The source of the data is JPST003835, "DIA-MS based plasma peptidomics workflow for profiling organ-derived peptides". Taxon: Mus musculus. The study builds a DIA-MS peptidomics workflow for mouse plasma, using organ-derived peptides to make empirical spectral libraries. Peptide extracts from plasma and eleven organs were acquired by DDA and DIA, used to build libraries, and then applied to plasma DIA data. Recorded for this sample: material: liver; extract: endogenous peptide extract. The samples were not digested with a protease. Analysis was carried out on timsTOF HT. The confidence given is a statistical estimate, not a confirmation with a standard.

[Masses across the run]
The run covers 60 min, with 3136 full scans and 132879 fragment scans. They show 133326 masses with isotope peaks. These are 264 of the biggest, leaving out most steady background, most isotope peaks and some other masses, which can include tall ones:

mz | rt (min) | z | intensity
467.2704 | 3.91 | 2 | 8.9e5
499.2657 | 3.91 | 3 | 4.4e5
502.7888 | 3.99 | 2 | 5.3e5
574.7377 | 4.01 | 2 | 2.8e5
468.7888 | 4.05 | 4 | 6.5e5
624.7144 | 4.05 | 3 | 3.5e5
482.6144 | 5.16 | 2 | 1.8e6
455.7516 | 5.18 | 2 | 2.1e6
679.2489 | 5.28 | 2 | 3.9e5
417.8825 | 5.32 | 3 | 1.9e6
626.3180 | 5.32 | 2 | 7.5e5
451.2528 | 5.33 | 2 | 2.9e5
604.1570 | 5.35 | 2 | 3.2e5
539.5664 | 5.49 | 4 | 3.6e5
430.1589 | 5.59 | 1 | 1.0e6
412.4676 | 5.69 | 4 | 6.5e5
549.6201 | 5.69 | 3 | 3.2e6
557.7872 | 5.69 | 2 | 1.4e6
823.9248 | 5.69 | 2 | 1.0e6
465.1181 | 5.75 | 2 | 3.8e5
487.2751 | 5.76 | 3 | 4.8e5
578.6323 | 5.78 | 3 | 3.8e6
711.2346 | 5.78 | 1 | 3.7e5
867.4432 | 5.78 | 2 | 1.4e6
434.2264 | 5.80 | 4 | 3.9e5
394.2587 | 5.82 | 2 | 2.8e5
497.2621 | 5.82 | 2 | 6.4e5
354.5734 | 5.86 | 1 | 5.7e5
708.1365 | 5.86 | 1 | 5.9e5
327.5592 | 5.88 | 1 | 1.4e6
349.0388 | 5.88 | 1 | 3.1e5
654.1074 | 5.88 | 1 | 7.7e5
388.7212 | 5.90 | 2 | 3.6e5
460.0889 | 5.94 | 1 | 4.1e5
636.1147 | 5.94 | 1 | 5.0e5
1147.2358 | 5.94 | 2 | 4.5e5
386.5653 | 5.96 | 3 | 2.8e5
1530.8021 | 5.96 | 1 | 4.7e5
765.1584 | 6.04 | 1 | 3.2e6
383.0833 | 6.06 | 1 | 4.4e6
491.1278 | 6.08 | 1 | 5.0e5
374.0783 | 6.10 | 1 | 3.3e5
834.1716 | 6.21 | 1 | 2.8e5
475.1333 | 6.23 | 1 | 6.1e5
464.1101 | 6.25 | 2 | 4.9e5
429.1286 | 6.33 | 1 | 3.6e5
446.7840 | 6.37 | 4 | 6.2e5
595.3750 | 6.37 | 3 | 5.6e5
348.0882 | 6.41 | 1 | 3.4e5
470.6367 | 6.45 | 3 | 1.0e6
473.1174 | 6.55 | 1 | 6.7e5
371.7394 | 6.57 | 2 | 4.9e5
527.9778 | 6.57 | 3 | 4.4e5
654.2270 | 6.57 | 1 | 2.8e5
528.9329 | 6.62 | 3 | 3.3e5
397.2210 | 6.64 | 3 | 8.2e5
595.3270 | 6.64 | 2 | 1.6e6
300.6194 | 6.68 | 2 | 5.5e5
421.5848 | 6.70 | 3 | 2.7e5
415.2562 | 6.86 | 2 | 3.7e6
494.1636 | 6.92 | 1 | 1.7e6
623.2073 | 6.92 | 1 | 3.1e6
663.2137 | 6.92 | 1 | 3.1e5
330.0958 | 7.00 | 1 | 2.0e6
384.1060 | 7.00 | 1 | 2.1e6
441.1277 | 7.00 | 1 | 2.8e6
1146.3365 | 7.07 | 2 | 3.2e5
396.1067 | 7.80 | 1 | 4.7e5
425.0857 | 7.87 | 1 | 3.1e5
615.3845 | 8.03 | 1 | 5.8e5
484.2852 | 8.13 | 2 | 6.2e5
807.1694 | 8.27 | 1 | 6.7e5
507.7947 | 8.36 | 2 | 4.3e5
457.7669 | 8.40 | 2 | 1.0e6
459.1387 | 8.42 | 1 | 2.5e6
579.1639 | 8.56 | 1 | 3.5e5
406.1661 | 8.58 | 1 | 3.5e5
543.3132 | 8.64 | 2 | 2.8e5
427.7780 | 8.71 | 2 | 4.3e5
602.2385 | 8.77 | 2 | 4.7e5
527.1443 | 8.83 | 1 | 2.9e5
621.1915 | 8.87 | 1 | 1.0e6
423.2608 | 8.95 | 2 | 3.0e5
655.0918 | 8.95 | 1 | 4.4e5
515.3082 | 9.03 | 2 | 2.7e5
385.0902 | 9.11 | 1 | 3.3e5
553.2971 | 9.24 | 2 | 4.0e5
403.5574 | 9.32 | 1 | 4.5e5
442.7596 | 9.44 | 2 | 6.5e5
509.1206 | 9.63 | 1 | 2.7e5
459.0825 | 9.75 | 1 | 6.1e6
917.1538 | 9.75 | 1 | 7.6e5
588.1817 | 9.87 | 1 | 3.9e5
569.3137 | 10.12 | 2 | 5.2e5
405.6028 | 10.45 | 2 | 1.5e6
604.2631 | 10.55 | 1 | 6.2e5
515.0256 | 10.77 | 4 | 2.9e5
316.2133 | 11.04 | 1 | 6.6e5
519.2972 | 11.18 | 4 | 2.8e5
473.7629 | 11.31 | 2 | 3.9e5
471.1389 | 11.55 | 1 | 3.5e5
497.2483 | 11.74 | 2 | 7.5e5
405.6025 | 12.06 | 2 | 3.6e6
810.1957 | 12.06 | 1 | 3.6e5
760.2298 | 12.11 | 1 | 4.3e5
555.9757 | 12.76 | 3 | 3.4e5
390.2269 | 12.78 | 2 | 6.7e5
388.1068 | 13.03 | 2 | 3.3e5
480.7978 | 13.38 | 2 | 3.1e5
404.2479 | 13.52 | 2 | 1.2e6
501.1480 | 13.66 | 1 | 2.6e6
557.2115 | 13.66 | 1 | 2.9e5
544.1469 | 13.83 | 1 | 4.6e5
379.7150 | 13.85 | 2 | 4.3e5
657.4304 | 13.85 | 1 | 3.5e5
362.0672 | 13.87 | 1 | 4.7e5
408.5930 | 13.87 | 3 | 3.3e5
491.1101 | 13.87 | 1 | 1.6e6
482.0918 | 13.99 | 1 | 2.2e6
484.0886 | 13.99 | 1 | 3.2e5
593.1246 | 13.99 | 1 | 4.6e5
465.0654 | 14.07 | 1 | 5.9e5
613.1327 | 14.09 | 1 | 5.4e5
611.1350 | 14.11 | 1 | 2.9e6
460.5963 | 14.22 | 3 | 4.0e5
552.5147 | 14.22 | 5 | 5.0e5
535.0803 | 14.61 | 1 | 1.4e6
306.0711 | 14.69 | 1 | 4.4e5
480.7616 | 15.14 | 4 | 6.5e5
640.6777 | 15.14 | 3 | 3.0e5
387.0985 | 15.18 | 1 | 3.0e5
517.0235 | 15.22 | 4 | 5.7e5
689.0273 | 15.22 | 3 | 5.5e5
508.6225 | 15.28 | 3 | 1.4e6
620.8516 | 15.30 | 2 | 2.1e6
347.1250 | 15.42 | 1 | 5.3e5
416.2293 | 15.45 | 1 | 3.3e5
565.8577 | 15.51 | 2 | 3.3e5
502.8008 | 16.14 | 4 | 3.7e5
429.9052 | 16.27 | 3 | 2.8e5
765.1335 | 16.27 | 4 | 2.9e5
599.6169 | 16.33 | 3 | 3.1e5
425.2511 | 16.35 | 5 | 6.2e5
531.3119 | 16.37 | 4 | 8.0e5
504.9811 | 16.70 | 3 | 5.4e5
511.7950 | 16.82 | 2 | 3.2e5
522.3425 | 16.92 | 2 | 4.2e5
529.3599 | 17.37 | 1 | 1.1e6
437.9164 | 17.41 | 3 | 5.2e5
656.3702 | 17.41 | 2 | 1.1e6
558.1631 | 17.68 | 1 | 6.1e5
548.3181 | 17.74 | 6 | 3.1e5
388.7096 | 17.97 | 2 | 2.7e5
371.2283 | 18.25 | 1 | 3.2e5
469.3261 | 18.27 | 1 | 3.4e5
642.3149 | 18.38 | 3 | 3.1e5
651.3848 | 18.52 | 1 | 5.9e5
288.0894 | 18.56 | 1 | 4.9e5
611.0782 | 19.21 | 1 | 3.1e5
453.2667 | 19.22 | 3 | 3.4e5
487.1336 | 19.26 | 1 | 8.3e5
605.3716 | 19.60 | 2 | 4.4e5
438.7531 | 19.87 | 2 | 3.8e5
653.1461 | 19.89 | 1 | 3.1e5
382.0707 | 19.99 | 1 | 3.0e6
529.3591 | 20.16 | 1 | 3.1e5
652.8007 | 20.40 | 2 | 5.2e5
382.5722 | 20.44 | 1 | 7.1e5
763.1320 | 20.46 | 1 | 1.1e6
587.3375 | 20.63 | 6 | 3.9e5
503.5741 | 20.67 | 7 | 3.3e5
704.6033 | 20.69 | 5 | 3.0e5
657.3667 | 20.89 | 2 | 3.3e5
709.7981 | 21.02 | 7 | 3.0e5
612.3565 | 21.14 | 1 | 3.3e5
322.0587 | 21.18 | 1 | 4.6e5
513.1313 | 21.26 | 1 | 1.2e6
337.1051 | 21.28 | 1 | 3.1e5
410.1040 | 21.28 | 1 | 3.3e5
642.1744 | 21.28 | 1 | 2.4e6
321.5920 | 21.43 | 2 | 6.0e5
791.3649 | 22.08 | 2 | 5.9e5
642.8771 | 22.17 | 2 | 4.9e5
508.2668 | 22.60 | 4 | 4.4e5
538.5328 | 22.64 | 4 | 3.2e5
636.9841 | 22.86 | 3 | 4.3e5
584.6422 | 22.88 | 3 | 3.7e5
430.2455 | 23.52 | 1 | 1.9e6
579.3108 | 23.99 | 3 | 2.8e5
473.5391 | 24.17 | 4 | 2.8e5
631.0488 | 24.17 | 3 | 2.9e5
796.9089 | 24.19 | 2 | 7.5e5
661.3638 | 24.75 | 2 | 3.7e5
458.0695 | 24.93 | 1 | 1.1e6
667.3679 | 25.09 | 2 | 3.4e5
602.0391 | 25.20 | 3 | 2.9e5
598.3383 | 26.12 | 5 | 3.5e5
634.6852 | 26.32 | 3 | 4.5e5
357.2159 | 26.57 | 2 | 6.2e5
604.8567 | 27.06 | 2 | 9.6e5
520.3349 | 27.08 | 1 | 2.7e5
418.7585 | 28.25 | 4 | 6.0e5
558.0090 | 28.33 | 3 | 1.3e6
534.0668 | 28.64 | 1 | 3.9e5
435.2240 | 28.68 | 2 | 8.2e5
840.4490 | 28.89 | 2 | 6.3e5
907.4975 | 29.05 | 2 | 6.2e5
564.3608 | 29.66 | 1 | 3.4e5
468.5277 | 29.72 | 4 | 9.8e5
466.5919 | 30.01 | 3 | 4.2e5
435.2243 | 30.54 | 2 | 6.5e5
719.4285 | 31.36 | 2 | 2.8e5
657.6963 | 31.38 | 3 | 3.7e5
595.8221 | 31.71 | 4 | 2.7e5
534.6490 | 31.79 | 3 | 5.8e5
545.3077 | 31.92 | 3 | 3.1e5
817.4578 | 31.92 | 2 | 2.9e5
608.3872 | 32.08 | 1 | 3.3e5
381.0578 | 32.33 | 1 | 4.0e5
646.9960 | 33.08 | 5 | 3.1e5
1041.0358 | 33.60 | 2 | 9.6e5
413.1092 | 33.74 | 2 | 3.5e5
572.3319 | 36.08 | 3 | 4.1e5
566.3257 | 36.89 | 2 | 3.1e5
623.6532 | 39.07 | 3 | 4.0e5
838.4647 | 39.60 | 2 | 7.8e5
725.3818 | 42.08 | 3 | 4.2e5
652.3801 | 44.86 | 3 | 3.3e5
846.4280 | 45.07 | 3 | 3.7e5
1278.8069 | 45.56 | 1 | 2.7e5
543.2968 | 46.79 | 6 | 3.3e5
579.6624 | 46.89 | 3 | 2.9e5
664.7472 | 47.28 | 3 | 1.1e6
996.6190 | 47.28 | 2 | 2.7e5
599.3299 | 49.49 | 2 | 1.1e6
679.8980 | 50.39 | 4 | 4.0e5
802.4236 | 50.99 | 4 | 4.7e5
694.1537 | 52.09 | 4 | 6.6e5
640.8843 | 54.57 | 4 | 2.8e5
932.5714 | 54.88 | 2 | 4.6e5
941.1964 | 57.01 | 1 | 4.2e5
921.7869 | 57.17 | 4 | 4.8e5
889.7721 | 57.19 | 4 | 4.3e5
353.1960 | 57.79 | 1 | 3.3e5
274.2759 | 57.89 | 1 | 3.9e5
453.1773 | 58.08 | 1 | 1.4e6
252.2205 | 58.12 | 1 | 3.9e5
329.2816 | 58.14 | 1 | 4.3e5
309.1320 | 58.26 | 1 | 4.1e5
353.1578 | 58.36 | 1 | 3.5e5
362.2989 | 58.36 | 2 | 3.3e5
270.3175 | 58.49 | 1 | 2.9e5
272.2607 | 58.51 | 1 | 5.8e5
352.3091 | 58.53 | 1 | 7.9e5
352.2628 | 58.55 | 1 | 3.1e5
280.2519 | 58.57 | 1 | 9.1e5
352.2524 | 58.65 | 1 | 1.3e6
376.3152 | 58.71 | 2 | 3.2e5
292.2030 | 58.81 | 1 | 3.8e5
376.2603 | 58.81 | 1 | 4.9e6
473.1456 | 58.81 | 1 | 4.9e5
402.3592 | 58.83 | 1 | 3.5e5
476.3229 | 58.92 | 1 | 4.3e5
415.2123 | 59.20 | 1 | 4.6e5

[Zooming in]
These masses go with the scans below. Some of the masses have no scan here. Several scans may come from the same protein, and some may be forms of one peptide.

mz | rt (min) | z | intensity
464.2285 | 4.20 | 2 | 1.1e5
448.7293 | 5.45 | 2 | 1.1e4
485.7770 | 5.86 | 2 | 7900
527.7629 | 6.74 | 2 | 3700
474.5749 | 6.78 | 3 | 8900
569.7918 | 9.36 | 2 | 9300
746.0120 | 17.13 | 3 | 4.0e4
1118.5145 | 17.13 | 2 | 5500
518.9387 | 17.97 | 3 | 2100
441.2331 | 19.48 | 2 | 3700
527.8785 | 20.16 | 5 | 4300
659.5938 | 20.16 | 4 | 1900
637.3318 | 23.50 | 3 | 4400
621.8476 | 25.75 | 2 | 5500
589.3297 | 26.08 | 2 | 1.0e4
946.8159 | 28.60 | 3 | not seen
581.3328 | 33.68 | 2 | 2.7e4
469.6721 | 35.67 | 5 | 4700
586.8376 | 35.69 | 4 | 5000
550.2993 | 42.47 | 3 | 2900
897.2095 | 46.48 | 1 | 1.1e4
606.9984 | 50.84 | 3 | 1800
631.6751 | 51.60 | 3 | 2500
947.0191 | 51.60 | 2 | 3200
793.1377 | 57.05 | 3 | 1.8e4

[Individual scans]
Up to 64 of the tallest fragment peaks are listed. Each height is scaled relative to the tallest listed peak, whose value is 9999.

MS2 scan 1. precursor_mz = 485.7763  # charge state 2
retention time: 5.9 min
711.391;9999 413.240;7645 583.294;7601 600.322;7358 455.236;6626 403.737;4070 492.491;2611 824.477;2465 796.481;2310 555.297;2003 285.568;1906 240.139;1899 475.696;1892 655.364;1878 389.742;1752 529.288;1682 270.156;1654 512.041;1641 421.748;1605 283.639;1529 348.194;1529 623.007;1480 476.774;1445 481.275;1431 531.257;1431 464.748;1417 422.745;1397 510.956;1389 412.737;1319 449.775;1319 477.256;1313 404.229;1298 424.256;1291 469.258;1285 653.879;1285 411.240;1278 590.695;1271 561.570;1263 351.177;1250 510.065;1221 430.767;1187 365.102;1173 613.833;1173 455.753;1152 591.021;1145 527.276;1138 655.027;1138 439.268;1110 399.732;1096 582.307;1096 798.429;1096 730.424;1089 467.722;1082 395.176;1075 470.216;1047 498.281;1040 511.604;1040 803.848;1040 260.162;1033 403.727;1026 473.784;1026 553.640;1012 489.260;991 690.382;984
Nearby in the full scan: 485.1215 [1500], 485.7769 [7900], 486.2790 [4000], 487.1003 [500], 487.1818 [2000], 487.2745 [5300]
Annotation:
260.162 → y2
270.156 → b2
283.639 → b5-NH3 2+
403.737 → b7-H2O 2+
404.229 → b7-NH3 2+
412.737 → b7 2+
455.236 → b4
476.774 → parent-H2O 2+
477.256 → parent-NH3 2+
555.297 → a5
583.294 → b5
711.391 → b6
796.481 → a7
824.477 → b7
Ranking:
#1 (ac)-ARGQQKIQ - likely

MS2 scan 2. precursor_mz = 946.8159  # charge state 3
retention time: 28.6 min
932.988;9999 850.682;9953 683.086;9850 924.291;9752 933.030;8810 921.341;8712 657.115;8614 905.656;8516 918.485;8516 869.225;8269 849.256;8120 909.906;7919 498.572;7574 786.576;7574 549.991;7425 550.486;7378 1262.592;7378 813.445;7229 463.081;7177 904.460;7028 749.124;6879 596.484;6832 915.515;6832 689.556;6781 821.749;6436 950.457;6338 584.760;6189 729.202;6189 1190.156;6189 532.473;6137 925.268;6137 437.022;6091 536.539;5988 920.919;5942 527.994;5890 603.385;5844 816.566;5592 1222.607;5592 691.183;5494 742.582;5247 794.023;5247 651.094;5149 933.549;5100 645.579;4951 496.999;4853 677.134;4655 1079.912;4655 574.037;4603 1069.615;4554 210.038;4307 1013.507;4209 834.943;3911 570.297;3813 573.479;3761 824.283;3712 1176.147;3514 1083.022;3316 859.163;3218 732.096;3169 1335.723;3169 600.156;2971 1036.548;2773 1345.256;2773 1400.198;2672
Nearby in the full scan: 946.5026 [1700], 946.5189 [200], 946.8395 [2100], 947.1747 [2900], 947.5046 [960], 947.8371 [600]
Annotation: nothing assigned
Ranking: no reliable match

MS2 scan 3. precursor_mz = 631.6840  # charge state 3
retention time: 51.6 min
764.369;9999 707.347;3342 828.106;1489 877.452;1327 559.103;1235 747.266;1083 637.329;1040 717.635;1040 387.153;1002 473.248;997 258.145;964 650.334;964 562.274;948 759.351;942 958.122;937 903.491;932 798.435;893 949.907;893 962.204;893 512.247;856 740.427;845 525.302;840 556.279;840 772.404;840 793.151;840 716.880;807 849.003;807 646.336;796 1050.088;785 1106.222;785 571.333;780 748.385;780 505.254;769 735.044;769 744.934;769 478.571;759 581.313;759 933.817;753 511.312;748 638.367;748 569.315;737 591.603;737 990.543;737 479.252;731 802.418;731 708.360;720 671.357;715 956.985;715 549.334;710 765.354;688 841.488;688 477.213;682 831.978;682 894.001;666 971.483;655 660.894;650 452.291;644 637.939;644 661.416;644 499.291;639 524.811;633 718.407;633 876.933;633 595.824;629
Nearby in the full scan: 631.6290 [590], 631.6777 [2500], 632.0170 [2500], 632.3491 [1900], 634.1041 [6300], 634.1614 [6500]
Annotation:
258.145 → int GTV
473.248 → y4
499.291 → b6
505.254 → int YARN
595.824 → y11 2+
707.347 → y6
764.369 → y7
772.404 → b9-H2O
877.452 → y8
903.491 → b10
990.543 → y9
Ranking:
#1 AGIGTVFGSLIIGYARNPS - probable

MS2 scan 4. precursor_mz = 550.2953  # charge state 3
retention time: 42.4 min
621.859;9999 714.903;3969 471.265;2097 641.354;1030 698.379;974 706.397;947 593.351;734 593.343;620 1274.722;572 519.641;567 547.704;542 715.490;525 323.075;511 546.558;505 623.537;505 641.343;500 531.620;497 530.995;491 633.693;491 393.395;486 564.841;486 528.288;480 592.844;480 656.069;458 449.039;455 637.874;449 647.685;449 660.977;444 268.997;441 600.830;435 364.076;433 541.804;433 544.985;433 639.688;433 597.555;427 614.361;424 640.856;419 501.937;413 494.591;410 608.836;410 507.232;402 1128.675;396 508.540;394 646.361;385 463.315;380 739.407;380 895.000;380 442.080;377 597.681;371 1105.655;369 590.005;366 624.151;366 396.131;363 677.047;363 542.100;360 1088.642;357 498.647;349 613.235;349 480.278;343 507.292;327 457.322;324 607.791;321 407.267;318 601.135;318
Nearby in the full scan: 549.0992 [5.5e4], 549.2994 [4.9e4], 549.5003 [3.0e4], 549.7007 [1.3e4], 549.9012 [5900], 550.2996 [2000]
Annotation:
564.841 → y9 2+
593.351 → y10 2+
621.859 → y11 2+
706.397 → y12-NH3 2+
714.903 → y12 2+
1128.675 → y9
Ranking:
#1 GYWGGPAFLRKLFH - probable

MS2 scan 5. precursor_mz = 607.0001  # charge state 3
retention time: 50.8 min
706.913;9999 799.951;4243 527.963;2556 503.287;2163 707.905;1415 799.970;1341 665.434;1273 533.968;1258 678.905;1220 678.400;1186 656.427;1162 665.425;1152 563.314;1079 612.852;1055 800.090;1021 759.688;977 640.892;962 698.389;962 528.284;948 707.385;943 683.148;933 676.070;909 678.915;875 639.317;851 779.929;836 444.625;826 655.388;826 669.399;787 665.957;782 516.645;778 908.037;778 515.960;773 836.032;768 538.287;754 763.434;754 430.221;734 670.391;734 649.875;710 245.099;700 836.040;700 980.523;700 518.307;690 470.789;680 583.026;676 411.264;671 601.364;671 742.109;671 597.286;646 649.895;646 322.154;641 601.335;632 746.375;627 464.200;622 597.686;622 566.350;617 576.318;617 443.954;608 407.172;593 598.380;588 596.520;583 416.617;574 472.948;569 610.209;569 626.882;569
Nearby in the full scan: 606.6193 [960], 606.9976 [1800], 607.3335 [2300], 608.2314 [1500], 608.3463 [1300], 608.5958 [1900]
Against scan 4, the neutral mass is about 170.11 Da heavier. Shifted by that mass, divided by the ion's charge: scan 4's y9 2+ to 649.895 (y11 2+ here), y10 2+ to 678.400 (y12 2+ here), y11 2+ to 706.913 (y13 2+ here), y12 2+ to 799.951 (y14 2+ here).
Annotation:
407.172 → b3
601.364 → y10 2+
649.895 → y11 2+
678.400 → y12 2+
678.905 → y12 2+ isotope
706.913 → y13 2+
799.951 → y14 2+
Ranking:
#1 GYWGGPAFLRKLFHLG - probable

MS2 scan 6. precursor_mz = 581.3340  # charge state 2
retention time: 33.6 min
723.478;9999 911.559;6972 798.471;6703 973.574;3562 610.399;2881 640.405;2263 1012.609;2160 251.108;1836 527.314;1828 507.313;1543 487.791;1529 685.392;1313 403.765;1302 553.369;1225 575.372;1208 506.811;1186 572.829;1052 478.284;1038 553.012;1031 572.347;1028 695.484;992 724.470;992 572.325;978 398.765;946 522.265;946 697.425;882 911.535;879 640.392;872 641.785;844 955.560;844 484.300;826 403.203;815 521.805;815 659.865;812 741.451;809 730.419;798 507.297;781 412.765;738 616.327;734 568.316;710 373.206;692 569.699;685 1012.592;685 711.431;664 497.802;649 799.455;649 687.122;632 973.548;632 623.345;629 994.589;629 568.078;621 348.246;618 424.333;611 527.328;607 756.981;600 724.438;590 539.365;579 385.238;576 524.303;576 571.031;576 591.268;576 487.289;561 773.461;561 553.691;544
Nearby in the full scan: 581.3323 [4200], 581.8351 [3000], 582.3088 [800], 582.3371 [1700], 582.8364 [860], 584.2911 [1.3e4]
Annotation:
251.108 → y2
403.203 → y4-H2O
478.284 → y9-H2O 2+
487.289 → y9 2+
497.802 → b10-H2O 2+
506.811 → b10 2+
521.805 → y10-H2O 2+
522.265 → y5
527.314 → b5
553.369 → int PKLIT
572.325 → parent-H2O 2+
572.829 → parent-NH3 2+
640.405 → b6
724.438 → b7-NH3
730.419 → y7-H2O
741.451 → b7
798.471 → b8
911.559 → b9
955.560 → y9-H2O
973.574 → y9
994.589 → b10-H2O
1012.609 → b10
Ranking:
#1 TSPKLITGLTM - confident

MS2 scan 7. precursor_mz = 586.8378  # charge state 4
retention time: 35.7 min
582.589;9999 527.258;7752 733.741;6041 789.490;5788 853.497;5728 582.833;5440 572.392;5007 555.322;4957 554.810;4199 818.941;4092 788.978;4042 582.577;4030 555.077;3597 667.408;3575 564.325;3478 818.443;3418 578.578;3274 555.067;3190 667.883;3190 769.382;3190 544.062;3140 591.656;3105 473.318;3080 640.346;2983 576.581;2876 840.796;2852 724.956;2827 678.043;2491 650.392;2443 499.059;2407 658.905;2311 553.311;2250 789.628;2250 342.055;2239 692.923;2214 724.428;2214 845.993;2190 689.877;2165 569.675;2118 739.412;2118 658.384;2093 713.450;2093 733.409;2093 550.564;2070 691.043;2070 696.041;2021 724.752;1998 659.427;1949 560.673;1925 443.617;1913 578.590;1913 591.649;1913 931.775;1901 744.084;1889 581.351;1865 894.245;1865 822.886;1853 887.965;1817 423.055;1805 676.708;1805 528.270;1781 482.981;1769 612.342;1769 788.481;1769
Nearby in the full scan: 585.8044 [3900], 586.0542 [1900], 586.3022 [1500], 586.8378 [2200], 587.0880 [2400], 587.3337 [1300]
Annotation:
473.318 → y4
482.981 → y13 3+
527.258 → b5
572.392 → y5
582.577 → parent-NH3 4+
582.833 → parent-NH3 4+ isotope
591.649 → b16 3+
612.342 → a6
640.346 → b6
658.905 → y12-NH3 2+
667.408 → y12 2+
676.708 → b18 3+
733.409 → b20 3+
769.382 → b7
788.481 → y14 2+
818.443 → b15 2+
818.941 → b15 2+ isotope
Ranking:
#1 (ac)-ADRAALEELVRLQGAHVRGLK - confident

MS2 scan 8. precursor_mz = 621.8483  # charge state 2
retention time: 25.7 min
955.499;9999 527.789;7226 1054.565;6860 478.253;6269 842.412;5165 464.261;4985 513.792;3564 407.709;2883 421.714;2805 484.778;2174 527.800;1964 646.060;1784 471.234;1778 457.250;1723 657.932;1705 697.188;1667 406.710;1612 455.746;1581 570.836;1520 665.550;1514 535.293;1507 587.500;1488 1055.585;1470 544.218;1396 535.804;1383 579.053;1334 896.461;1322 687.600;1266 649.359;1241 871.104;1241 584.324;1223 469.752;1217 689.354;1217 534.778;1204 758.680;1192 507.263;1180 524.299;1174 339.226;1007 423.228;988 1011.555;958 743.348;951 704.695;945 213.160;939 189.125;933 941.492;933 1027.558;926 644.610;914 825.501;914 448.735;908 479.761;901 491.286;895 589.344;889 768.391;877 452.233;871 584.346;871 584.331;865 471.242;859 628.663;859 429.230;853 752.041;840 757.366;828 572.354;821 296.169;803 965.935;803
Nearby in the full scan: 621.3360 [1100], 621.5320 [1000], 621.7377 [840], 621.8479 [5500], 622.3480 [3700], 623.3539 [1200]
Annotation:
189.125 → y2
296.169 → b3-H2O
421.714 → b7 2+
478.253 → b8 2+
527.789 → b9 2+
544.218 → int NHYE
584.331 → b10 2+
743.348 → b6
842.412 → b7
955.499 → b8
1054.565 → b9
Ranking:
#1 AKNHYEVLVLG - confident

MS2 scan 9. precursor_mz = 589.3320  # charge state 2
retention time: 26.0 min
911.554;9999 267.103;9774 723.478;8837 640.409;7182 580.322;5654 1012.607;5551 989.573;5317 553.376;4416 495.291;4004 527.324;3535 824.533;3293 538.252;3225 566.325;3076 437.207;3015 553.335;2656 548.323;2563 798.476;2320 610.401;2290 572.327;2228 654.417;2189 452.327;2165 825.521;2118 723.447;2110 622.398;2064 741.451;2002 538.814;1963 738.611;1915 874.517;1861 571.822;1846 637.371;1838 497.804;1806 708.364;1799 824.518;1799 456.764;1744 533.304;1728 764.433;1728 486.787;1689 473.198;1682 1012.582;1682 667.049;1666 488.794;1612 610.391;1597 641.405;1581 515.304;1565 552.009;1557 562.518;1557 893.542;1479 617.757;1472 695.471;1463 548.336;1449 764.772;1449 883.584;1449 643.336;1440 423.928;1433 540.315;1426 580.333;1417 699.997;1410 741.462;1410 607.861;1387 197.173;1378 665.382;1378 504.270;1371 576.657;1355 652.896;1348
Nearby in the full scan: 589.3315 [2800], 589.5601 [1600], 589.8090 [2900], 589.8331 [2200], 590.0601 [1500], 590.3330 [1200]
Compared with scan 6, the neutral mass is about 16.00 Da heavier. Recurring here: that scan's b5, b6, b7, b8, b9 and b10. Shifted by that mass, divided by the ion's charge: that scan's y2 to 267.103, y5 to 538.252, y9 to 989.573, y9 2+ to 495.291.
Annotation:
267.103 → y2
437.207 → y4
452.327 → int PKLI
495.291 → y9 2+
497.804 → b10-H2O 2+
527.324 → b5
538.252 → y5
538.814 → y10 2+
553.376 → int PKLIT
580.322 → parent-H2O 2+
610.391 → int PKLITG
622.398 → b6-H2O
640.409 → b6
723.447 → b7-H2O
741.451 → b7
764.433 → y7
798.476 → b8
874.517 → y8-H2O
893.542 → b9-H2O
911.554 → b9
989.573 → y9
1012.607 → b10
Ranking:
#1 TSPKLITGLTM(ox) - confident

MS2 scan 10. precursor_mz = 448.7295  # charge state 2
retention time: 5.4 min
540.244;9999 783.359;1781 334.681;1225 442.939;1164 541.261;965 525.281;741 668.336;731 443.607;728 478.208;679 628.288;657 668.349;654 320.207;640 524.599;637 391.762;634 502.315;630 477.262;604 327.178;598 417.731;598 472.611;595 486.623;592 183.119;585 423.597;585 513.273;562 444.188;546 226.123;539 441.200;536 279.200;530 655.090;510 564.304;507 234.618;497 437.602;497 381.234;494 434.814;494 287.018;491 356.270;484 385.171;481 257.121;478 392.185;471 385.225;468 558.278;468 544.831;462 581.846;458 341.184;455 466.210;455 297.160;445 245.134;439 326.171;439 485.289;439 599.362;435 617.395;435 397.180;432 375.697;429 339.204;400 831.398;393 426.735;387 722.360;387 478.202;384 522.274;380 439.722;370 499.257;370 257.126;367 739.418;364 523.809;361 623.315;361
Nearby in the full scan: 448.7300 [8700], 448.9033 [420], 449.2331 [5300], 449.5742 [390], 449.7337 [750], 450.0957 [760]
Annotation:
257.126 → y2
339.204 → b3-H2O
341.184 → int DKP
385.171 → int PGET
392.185 → y7 2+
439.722 → parent-H2O 2+
540.244 → y5
623.315 → b6-NH3
668.336 → y6
783.359 → y7
Ranking:
#1 LDKPGETH - probable

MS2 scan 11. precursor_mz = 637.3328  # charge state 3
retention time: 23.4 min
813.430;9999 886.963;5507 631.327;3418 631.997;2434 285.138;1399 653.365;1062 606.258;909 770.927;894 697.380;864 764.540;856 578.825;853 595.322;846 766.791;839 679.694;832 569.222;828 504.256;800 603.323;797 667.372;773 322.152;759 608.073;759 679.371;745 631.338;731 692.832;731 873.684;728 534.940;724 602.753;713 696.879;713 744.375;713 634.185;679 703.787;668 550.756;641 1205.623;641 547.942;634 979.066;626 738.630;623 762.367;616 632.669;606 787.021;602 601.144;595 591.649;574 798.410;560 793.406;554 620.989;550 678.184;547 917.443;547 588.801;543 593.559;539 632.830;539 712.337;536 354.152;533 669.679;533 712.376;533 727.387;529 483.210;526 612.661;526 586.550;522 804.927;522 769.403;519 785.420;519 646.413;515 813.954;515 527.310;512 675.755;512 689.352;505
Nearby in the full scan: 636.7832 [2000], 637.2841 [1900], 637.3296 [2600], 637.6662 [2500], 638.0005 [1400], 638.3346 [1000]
Annotation:
285.138 → b2
354.152 → b3-H2O
603.323 → y11 2+
606.258 → b5
631.327 → parent-H2O 3+
804.927 → y15-NH3 2+
813.430 → y15 2+
886.963 → y16 2+
Ranking:
#1 HFSFSVPNGQPRPRNLG - probable

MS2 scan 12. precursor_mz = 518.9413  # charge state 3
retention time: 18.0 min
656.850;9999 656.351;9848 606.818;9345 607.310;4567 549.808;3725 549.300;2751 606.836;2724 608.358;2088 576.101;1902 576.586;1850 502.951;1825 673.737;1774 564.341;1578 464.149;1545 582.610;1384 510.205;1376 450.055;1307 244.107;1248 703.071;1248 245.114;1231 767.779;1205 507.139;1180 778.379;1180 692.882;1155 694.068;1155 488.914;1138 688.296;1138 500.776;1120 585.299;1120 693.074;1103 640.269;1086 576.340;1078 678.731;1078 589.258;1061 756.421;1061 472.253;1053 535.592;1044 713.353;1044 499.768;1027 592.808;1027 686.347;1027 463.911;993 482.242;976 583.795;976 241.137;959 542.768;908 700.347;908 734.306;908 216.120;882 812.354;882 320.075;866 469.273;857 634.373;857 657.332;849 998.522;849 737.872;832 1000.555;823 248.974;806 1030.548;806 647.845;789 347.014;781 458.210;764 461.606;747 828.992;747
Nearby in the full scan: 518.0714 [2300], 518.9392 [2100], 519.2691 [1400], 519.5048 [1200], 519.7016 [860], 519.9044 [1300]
Annotation:
244.107 → b2
458.210 → b4
499.768 → y8 2+
549.300 → y9 2+
606.818 → y10 2+
608.358 → y5-H2O
647.845 → y11-NH3 2+
656.351 → y11 2+
656.850 → y11 2+ isotope
998.522 → y8
Ranking:
#1 GWVDVDKETLQHK - probable

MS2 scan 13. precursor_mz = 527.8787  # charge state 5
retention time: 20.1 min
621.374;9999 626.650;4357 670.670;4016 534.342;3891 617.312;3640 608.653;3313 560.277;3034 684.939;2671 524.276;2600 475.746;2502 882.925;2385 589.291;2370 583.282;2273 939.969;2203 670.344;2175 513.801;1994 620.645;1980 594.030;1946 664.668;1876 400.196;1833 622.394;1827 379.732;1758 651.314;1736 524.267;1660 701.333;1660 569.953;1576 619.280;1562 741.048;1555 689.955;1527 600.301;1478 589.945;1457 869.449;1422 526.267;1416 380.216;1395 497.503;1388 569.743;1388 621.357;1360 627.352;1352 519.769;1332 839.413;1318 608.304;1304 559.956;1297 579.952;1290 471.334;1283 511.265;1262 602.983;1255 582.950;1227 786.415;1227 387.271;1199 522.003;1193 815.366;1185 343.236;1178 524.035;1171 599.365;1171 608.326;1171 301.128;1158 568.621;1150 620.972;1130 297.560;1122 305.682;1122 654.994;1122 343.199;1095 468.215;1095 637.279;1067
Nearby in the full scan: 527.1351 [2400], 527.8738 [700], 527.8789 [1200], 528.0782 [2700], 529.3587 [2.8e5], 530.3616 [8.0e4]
Annotation:
387.271 → y3
400.196 → b4
475.746 → b9 2+
511.265 → b5-NH3
524.276 → parent-H2O 5+
534.342 → y4
599.365 → a6
608.326 → y16 3+
621.374 → y5
626.650 → b18 3+
627.352 → b6
670.344 → y18 3+
701.333 → b20 3+
786.415 → y14 2+
839.413 → b16 2+
882.925 → b17 2+
Ranking:
#1 RGGEKVGEHNGGRDLDSLHSFVLR - probable

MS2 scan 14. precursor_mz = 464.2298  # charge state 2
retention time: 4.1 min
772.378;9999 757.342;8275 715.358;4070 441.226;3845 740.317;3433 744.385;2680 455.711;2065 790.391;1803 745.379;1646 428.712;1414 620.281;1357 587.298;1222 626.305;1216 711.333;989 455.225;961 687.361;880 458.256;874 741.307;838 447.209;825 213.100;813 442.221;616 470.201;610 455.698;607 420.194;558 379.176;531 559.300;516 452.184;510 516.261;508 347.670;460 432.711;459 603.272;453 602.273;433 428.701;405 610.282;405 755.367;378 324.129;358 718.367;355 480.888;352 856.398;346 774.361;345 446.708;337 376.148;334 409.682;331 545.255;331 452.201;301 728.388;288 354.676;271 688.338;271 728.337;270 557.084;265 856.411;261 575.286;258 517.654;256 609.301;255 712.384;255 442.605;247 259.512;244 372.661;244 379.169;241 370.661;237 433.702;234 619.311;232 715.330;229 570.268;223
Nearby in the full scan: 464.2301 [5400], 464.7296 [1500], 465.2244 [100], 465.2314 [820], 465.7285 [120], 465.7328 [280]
Annotation:
213.100 → y2
324.129 → y3-NH3
370.661 → y6-NH3 2+
379.176 → y6 2+
420.194 → y7-NH3 2+
428.712 → y7 2+
441.226 → b4-NH3
452.184 → y4-H2O
455.225 → parent-H2O 2+
455.711 → parent-NH3 2+
458.256 → b4
470.201 → y4
516.261 → int VMRE
545.255 → int MREQ
570.268 → b5-NH3
587.298 → b5
626.305 → y5
687.361 → a6
715.358 → b6
740.317 → y6-NH3
744.385 → a7
757.342 → y6
772.378 → b7
856.411 → y7
Ranking:
#1 AVMREQGH - confident

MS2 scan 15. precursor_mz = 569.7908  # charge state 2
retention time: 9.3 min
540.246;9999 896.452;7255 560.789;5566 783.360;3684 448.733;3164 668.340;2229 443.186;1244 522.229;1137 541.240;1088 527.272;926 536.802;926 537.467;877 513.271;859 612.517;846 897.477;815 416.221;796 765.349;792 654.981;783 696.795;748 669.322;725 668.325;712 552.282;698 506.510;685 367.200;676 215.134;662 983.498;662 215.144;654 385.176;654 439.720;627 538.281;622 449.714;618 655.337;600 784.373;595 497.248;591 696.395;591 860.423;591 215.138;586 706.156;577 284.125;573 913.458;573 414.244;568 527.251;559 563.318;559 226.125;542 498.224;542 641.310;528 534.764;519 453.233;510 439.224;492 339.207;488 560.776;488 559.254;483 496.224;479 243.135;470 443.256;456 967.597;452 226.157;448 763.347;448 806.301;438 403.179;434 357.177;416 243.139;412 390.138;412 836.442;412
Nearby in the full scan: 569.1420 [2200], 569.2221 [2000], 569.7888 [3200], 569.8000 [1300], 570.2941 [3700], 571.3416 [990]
Relative to scan 10, this peptide measures about 242.12 Da heavier. Shared peaks include that scan's y5, y6 and y7.
Annotation:
215.138 → a2
226.157 → int KP
243.135 → b2
284.125 → int PGE
385.176 → int PGET
439.720 → y8-H2O 2+
443.186 → y4
448.733 → y8 2+
453.233 → b4-H2O
522.229 → y5-H2O
540.246 → y5
560.789 → parent-H2O 2+
668.340 → y6
696.395 → b6
765.349 → y7-H2O
783.360 → y7
896.452 → y8
983.498 → b9
Ranking:
#1 EILDKPGETH - confident

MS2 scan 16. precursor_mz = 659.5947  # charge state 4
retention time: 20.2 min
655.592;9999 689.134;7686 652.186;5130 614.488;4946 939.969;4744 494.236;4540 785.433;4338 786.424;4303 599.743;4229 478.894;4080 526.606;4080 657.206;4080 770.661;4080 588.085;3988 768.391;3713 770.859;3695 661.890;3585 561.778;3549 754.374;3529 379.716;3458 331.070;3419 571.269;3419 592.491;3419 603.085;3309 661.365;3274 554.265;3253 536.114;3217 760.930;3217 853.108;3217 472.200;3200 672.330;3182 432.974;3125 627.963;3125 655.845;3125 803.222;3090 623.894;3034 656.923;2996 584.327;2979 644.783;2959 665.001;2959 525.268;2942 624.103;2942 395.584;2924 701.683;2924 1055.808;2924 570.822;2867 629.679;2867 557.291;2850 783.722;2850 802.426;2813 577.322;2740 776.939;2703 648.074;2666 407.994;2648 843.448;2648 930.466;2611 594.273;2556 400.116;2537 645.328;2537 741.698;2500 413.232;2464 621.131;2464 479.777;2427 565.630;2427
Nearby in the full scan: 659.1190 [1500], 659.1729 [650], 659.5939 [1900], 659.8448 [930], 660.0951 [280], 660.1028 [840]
Annotation:
379.716 → y6 2+
479.777 → y8 2+
672.330 → b19 3+
786.424 → y14 2+
843.448 → y15 2+
930.466 → b18-H2O 2+
Ranking:
#1 RGGEKVGEHNGGRDLDSLHSFVLR - possible

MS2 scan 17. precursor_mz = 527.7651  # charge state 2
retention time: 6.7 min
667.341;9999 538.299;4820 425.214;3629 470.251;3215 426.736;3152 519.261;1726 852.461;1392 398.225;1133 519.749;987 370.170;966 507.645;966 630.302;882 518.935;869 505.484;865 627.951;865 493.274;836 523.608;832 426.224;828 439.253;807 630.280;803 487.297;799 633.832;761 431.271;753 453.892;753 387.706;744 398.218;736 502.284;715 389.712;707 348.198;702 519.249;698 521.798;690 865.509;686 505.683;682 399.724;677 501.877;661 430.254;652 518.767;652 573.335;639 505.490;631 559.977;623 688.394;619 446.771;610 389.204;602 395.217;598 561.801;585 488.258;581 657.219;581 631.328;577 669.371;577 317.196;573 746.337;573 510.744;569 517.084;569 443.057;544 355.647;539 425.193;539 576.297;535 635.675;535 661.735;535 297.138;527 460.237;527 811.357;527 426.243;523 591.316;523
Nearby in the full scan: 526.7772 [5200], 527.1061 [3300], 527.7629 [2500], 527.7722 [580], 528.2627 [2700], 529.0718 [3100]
Annotation:
370.170 → b4-H2O
389.712 → y6-NH3 2+
398.225 → y6 2+
425.214 → y3
426.736 → y7 2+
470.251 → y8 2+
519.249 → parent-NH3 2+
538.299 → y4
630.302 → b6
667.341 → y5
852.461 → y7
Ranking:
#1 DSGKEISYR - confident

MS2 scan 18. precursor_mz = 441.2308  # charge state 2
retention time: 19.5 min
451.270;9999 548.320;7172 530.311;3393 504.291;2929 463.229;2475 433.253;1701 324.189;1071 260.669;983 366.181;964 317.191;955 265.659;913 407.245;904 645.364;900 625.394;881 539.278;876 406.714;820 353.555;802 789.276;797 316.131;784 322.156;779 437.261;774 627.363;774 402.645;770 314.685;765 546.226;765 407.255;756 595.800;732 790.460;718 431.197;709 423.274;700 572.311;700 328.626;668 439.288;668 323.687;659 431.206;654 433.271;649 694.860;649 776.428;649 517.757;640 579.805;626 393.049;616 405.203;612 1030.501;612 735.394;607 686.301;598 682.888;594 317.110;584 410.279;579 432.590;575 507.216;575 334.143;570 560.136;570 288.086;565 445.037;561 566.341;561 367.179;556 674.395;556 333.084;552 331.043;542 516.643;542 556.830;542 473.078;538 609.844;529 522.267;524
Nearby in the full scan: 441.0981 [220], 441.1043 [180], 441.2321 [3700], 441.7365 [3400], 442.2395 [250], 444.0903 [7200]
Annotation:
265.659 → b5-H2O 2+
316.131 → y3-H2O
334.143 → y3
423.274 → a4
431.197 → y4
433.253 → b4-H2O
451.270 → b4
530.311 → b5-H2O
548.320 → b5
627.363 → b6-H2O
645.364 → b6
776.428 → b7
Ranking:
#1 LHVTPPMS - probable

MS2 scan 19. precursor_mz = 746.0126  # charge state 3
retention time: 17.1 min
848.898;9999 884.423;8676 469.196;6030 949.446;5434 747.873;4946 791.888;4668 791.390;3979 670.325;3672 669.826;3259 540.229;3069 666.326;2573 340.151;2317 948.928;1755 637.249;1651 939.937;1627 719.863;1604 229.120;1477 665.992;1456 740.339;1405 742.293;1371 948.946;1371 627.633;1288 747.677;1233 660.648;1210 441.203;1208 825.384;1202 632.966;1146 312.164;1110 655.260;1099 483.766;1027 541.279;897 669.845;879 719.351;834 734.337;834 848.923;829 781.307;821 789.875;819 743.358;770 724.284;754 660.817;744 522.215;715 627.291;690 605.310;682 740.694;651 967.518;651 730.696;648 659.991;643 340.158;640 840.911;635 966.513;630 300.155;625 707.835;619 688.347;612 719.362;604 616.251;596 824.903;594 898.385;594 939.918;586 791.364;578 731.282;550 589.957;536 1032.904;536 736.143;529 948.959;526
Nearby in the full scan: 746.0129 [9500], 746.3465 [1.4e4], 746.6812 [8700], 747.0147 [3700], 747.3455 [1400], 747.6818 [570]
Annotation:
229.120 → int EV
300.155 → int VEA
340.151 → b3
441.203 → a4
469.196 → b4
483.766 → y8 2+
522.215 → b5-H2O
540.229 → b5
541.279 → y9 2+
605.310 → y10 2+
632.966 → y17 3+
637.249 → b6-H2O
655.260 → b6
660.817 → y11-H2O 2+
665.992 → y18 3+
666.326 → y18 3+ isotope
669.826 → y11 2+
670.325 → y11 2+ isotope
719.362 → y12 2+
724.284 → b7-H2O
740.339 → parent-NH3 3+
742.293 → b7
747.873 → y13 2+
781.307 → b8-H2O
791.390 → y14 2+
791.888 → y14 2+ isotope
848.898 → y15 2+
884.423 → y16 2+
898.385 → b9
939.937 → y17-H2O 2+
948.946 → y17 2+
966.513 → y8
967.518 → y8 isotope
Ranking:
#1 (pyro)-QEVEADSGVEQDPHAKHLYT - confident

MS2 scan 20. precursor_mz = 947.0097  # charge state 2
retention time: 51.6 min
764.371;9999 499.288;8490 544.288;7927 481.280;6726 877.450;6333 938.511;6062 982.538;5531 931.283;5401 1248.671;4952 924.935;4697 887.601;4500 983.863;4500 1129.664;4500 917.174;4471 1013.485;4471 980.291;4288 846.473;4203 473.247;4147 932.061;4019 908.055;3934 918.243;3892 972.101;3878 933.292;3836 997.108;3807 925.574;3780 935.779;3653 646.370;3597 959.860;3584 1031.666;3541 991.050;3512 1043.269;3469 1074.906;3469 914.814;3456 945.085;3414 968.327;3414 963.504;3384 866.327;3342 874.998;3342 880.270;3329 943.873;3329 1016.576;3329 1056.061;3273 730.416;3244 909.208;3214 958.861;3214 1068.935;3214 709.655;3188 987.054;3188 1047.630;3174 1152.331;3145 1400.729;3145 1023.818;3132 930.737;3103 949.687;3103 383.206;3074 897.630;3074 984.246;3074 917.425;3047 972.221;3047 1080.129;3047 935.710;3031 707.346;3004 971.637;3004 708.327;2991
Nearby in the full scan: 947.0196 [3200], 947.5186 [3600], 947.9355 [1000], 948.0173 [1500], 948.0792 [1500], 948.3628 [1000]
The same neutral mass as scan 3, at another charge and at about the same time. Recurring here: that scan's b6, y4, y6, y7 and y8.
Annotation:
473.247 → y4
481.280 → b6-H2O
499.288 → b6
544.288 → y5
707.346 → y6
764.371 → y7
877.450 → y8
938.511 → parent-NH3 2+
1016.576 → b11
1129.664 → b12
Ranking:
#1 AGIGTVFGSLIIGYARNPS - probable

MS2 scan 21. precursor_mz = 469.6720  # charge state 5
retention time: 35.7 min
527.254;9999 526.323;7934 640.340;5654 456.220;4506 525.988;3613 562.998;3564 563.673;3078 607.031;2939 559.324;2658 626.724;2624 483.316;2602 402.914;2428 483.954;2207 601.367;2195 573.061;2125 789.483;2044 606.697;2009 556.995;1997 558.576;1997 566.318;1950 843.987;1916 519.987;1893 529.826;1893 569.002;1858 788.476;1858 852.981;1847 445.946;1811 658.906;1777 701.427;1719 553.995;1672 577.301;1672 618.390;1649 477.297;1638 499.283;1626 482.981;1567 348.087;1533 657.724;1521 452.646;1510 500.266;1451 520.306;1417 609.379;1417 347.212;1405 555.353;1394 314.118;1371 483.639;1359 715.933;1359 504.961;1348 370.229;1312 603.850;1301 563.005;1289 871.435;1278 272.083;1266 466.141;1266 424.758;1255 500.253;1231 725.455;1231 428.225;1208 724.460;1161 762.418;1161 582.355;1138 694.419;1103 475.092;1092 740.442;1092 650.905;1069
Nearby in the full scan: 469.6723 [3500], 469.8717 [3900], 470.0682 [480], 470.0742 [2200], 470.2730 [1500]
Same neutral mass as scan 7, in a different charge state and at about the same time. Recurring here: that scan's b5, b6, y13 3+ and y14 2+.
Annotation:
428.225 → a4
456.220 → b4
482.981 → y13 3+
483.316 → y13 3+ isotope
525.988 → y14 3+
527.254 → b5
555.353 → y5-NH3
569.002 → y15 3+
606.697 → y16 3+
607.031 → y16 3+ isotope
640.340 → b6
658.906 → y12-NH3 2+
788.476 → y14 2+
843.987 → y15-H2O 2+
852.981 → y15 2+
Ranking:
#1 (ac)-ADRAALEELVRLQGAHVRGLK - probable

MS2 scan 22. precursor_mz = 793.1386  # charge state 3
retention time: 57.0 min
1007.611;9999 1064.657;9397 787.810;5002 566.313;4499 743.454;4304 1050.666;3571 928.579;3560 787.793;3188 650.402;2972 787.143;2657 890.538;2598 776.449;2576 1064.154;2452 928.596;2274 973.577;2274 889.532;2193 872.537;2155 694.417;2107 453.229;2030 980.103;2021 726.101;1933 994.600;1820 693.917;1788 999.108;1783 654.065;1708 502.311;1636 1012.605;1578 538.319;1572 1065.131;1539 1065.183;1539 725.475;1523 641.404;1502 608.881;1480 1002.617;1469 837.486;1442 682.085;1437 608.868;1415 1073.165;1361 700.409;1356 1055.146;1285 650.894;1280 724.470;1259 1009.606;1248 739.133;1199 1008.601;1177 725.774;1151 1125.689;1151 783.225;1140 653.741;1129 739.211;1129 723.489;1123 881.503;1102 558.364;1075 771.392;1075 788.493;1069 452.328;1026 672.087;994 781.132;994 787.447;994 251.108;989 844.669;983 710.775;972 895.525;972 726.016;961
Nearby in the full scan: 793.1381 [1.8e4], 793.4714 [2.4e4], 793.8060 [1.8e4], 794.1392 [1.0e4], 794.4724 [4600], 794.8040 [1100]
Annotation:
251.108 → y2
453.229 → b4
538.319 → a5
566.313 → b5
608.881 → b11 2+
650.402 → b12-H2O 2+
693.917 → b13-H2O 2+
694.417 → b13-H2O 2+ isotope
776.449 → b7
787.143 → parent-H2O 3+
889.532 → b8
928.579 → b17 2+
973.577 → y9
999.108 → b19-NH3 2+
1002.617 → b9
1007.611 → b19 2+
1055.146 → b20-H2O 2+
1064.154 → b20 2+
Ranking:
#1 ALHMIPLILLTTSPKLITGLTM - confident

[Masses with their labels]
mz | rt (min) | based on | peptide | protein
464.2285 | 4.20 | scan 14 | AVMREQGH | Cyp2d10 (or a close relative)
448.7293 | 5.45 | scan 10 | LDKPGETH | Sqor
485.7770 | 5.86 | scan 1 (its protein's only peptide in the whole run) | (ac)-ARGQQKIQ (uncertain) | Znf706, if the peptide is right (rests on one peptide)
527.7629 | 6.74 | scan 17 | DSGKEISYR | Sqor
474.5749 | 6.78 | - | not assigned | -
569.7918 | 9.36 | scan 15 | EILDKPGETH | Sqor
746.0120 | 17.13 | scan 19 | (pyro)-QEVEADSGVEQDPHAKHLYT | Txndc5
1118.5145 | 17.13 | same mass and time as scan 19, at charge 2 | (pyro)-QEVEADSGVEQDPHAKHLYT | Txndc5
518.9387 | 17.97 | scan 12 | GWVDVDKETLQHK | Sqor
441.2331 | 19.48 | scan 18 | LHVTPPMS | Sqor
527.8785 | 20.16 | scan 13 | RGGEKVGEHNGGRDLDSLHSFVLR | Txndc5
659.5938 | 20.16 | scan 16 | RGGEKVGEHNGGRDLDSLHSFVLR (uncertain) | Txndc5, if the peptide is right
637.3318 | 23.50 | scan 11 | HFSFSVPNGQPRPRNLG | Cyp2d10
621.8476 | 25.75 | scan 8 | AKNHYEVLVLG | Sqor
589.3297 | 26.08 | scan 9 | TSPKLITGLTM(ox) | Mtnd4
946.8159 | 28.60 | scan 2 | not assigned | -
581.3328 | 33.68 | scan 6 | TSPKLITGLTM | Mtnd4
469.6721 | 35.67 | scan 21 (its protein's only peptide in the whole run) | (ac)-ADRAALEELVRLQGAHVRGLK | Hars1 (rests on one peptide)
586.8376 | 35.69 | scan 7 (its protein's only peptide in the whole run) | (ac)-ADRAALEELVRLQGAHVRGLK | Hars1 (rests on one peptide)
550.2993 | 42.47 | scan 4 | GYWGGPAFLRKLFH | Sqor
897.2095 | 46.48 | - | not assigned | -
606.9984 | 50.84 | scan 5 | GYWGGPAFLRKLFHLG | Sqor
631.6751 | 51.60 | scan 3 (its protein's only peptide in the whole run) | AGIGTVFGSLIIGYARNPS | Atp5mc1 (or a close relative) (rests on one peptide)
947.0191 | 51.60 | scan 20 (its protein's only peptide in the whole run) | AGIGTVFGSLIIGYARNPS | Atp5mc1 (or a close relative) (rests on one peptide)
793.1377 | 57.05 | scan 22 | ALHMIPLILLTTSPKLITGLTM | Mtnd4

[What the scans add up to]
- Scans 4, 5, 8, 10, 12, 15, 17 and 18: 8 peptides of Sulfide:quinone oxidoreductase, mitochondrial (Sqor, Q9R112). These scans cover residues 40-50, 131-139, 276-285, 292-299, 314-326 and 433-448 of its 450 residues.
- Scans 6, 9 and 22: 2 peptides of NADH-ubiquinone oxidoreductase chain 4 (Mtnd4, P03911). These scans cover residues 438-459 of its 459 residues.
- Scans 11 and 14: 2 peptides of Cytochrome P450 2D10 (Cyp2d10, P24456). These scans cover residues 466-482 and 497-504 of its 504 residues. 1 of the peptides could also come from a close relative.
- Scans 13 and 19: 2 peptides of Thioredoxin domain-containing protein 5 (Txndc5, Q91W90). These scans cover residues 34-53 and 388-411 of its 417 residues. Scan 16 may belong here too.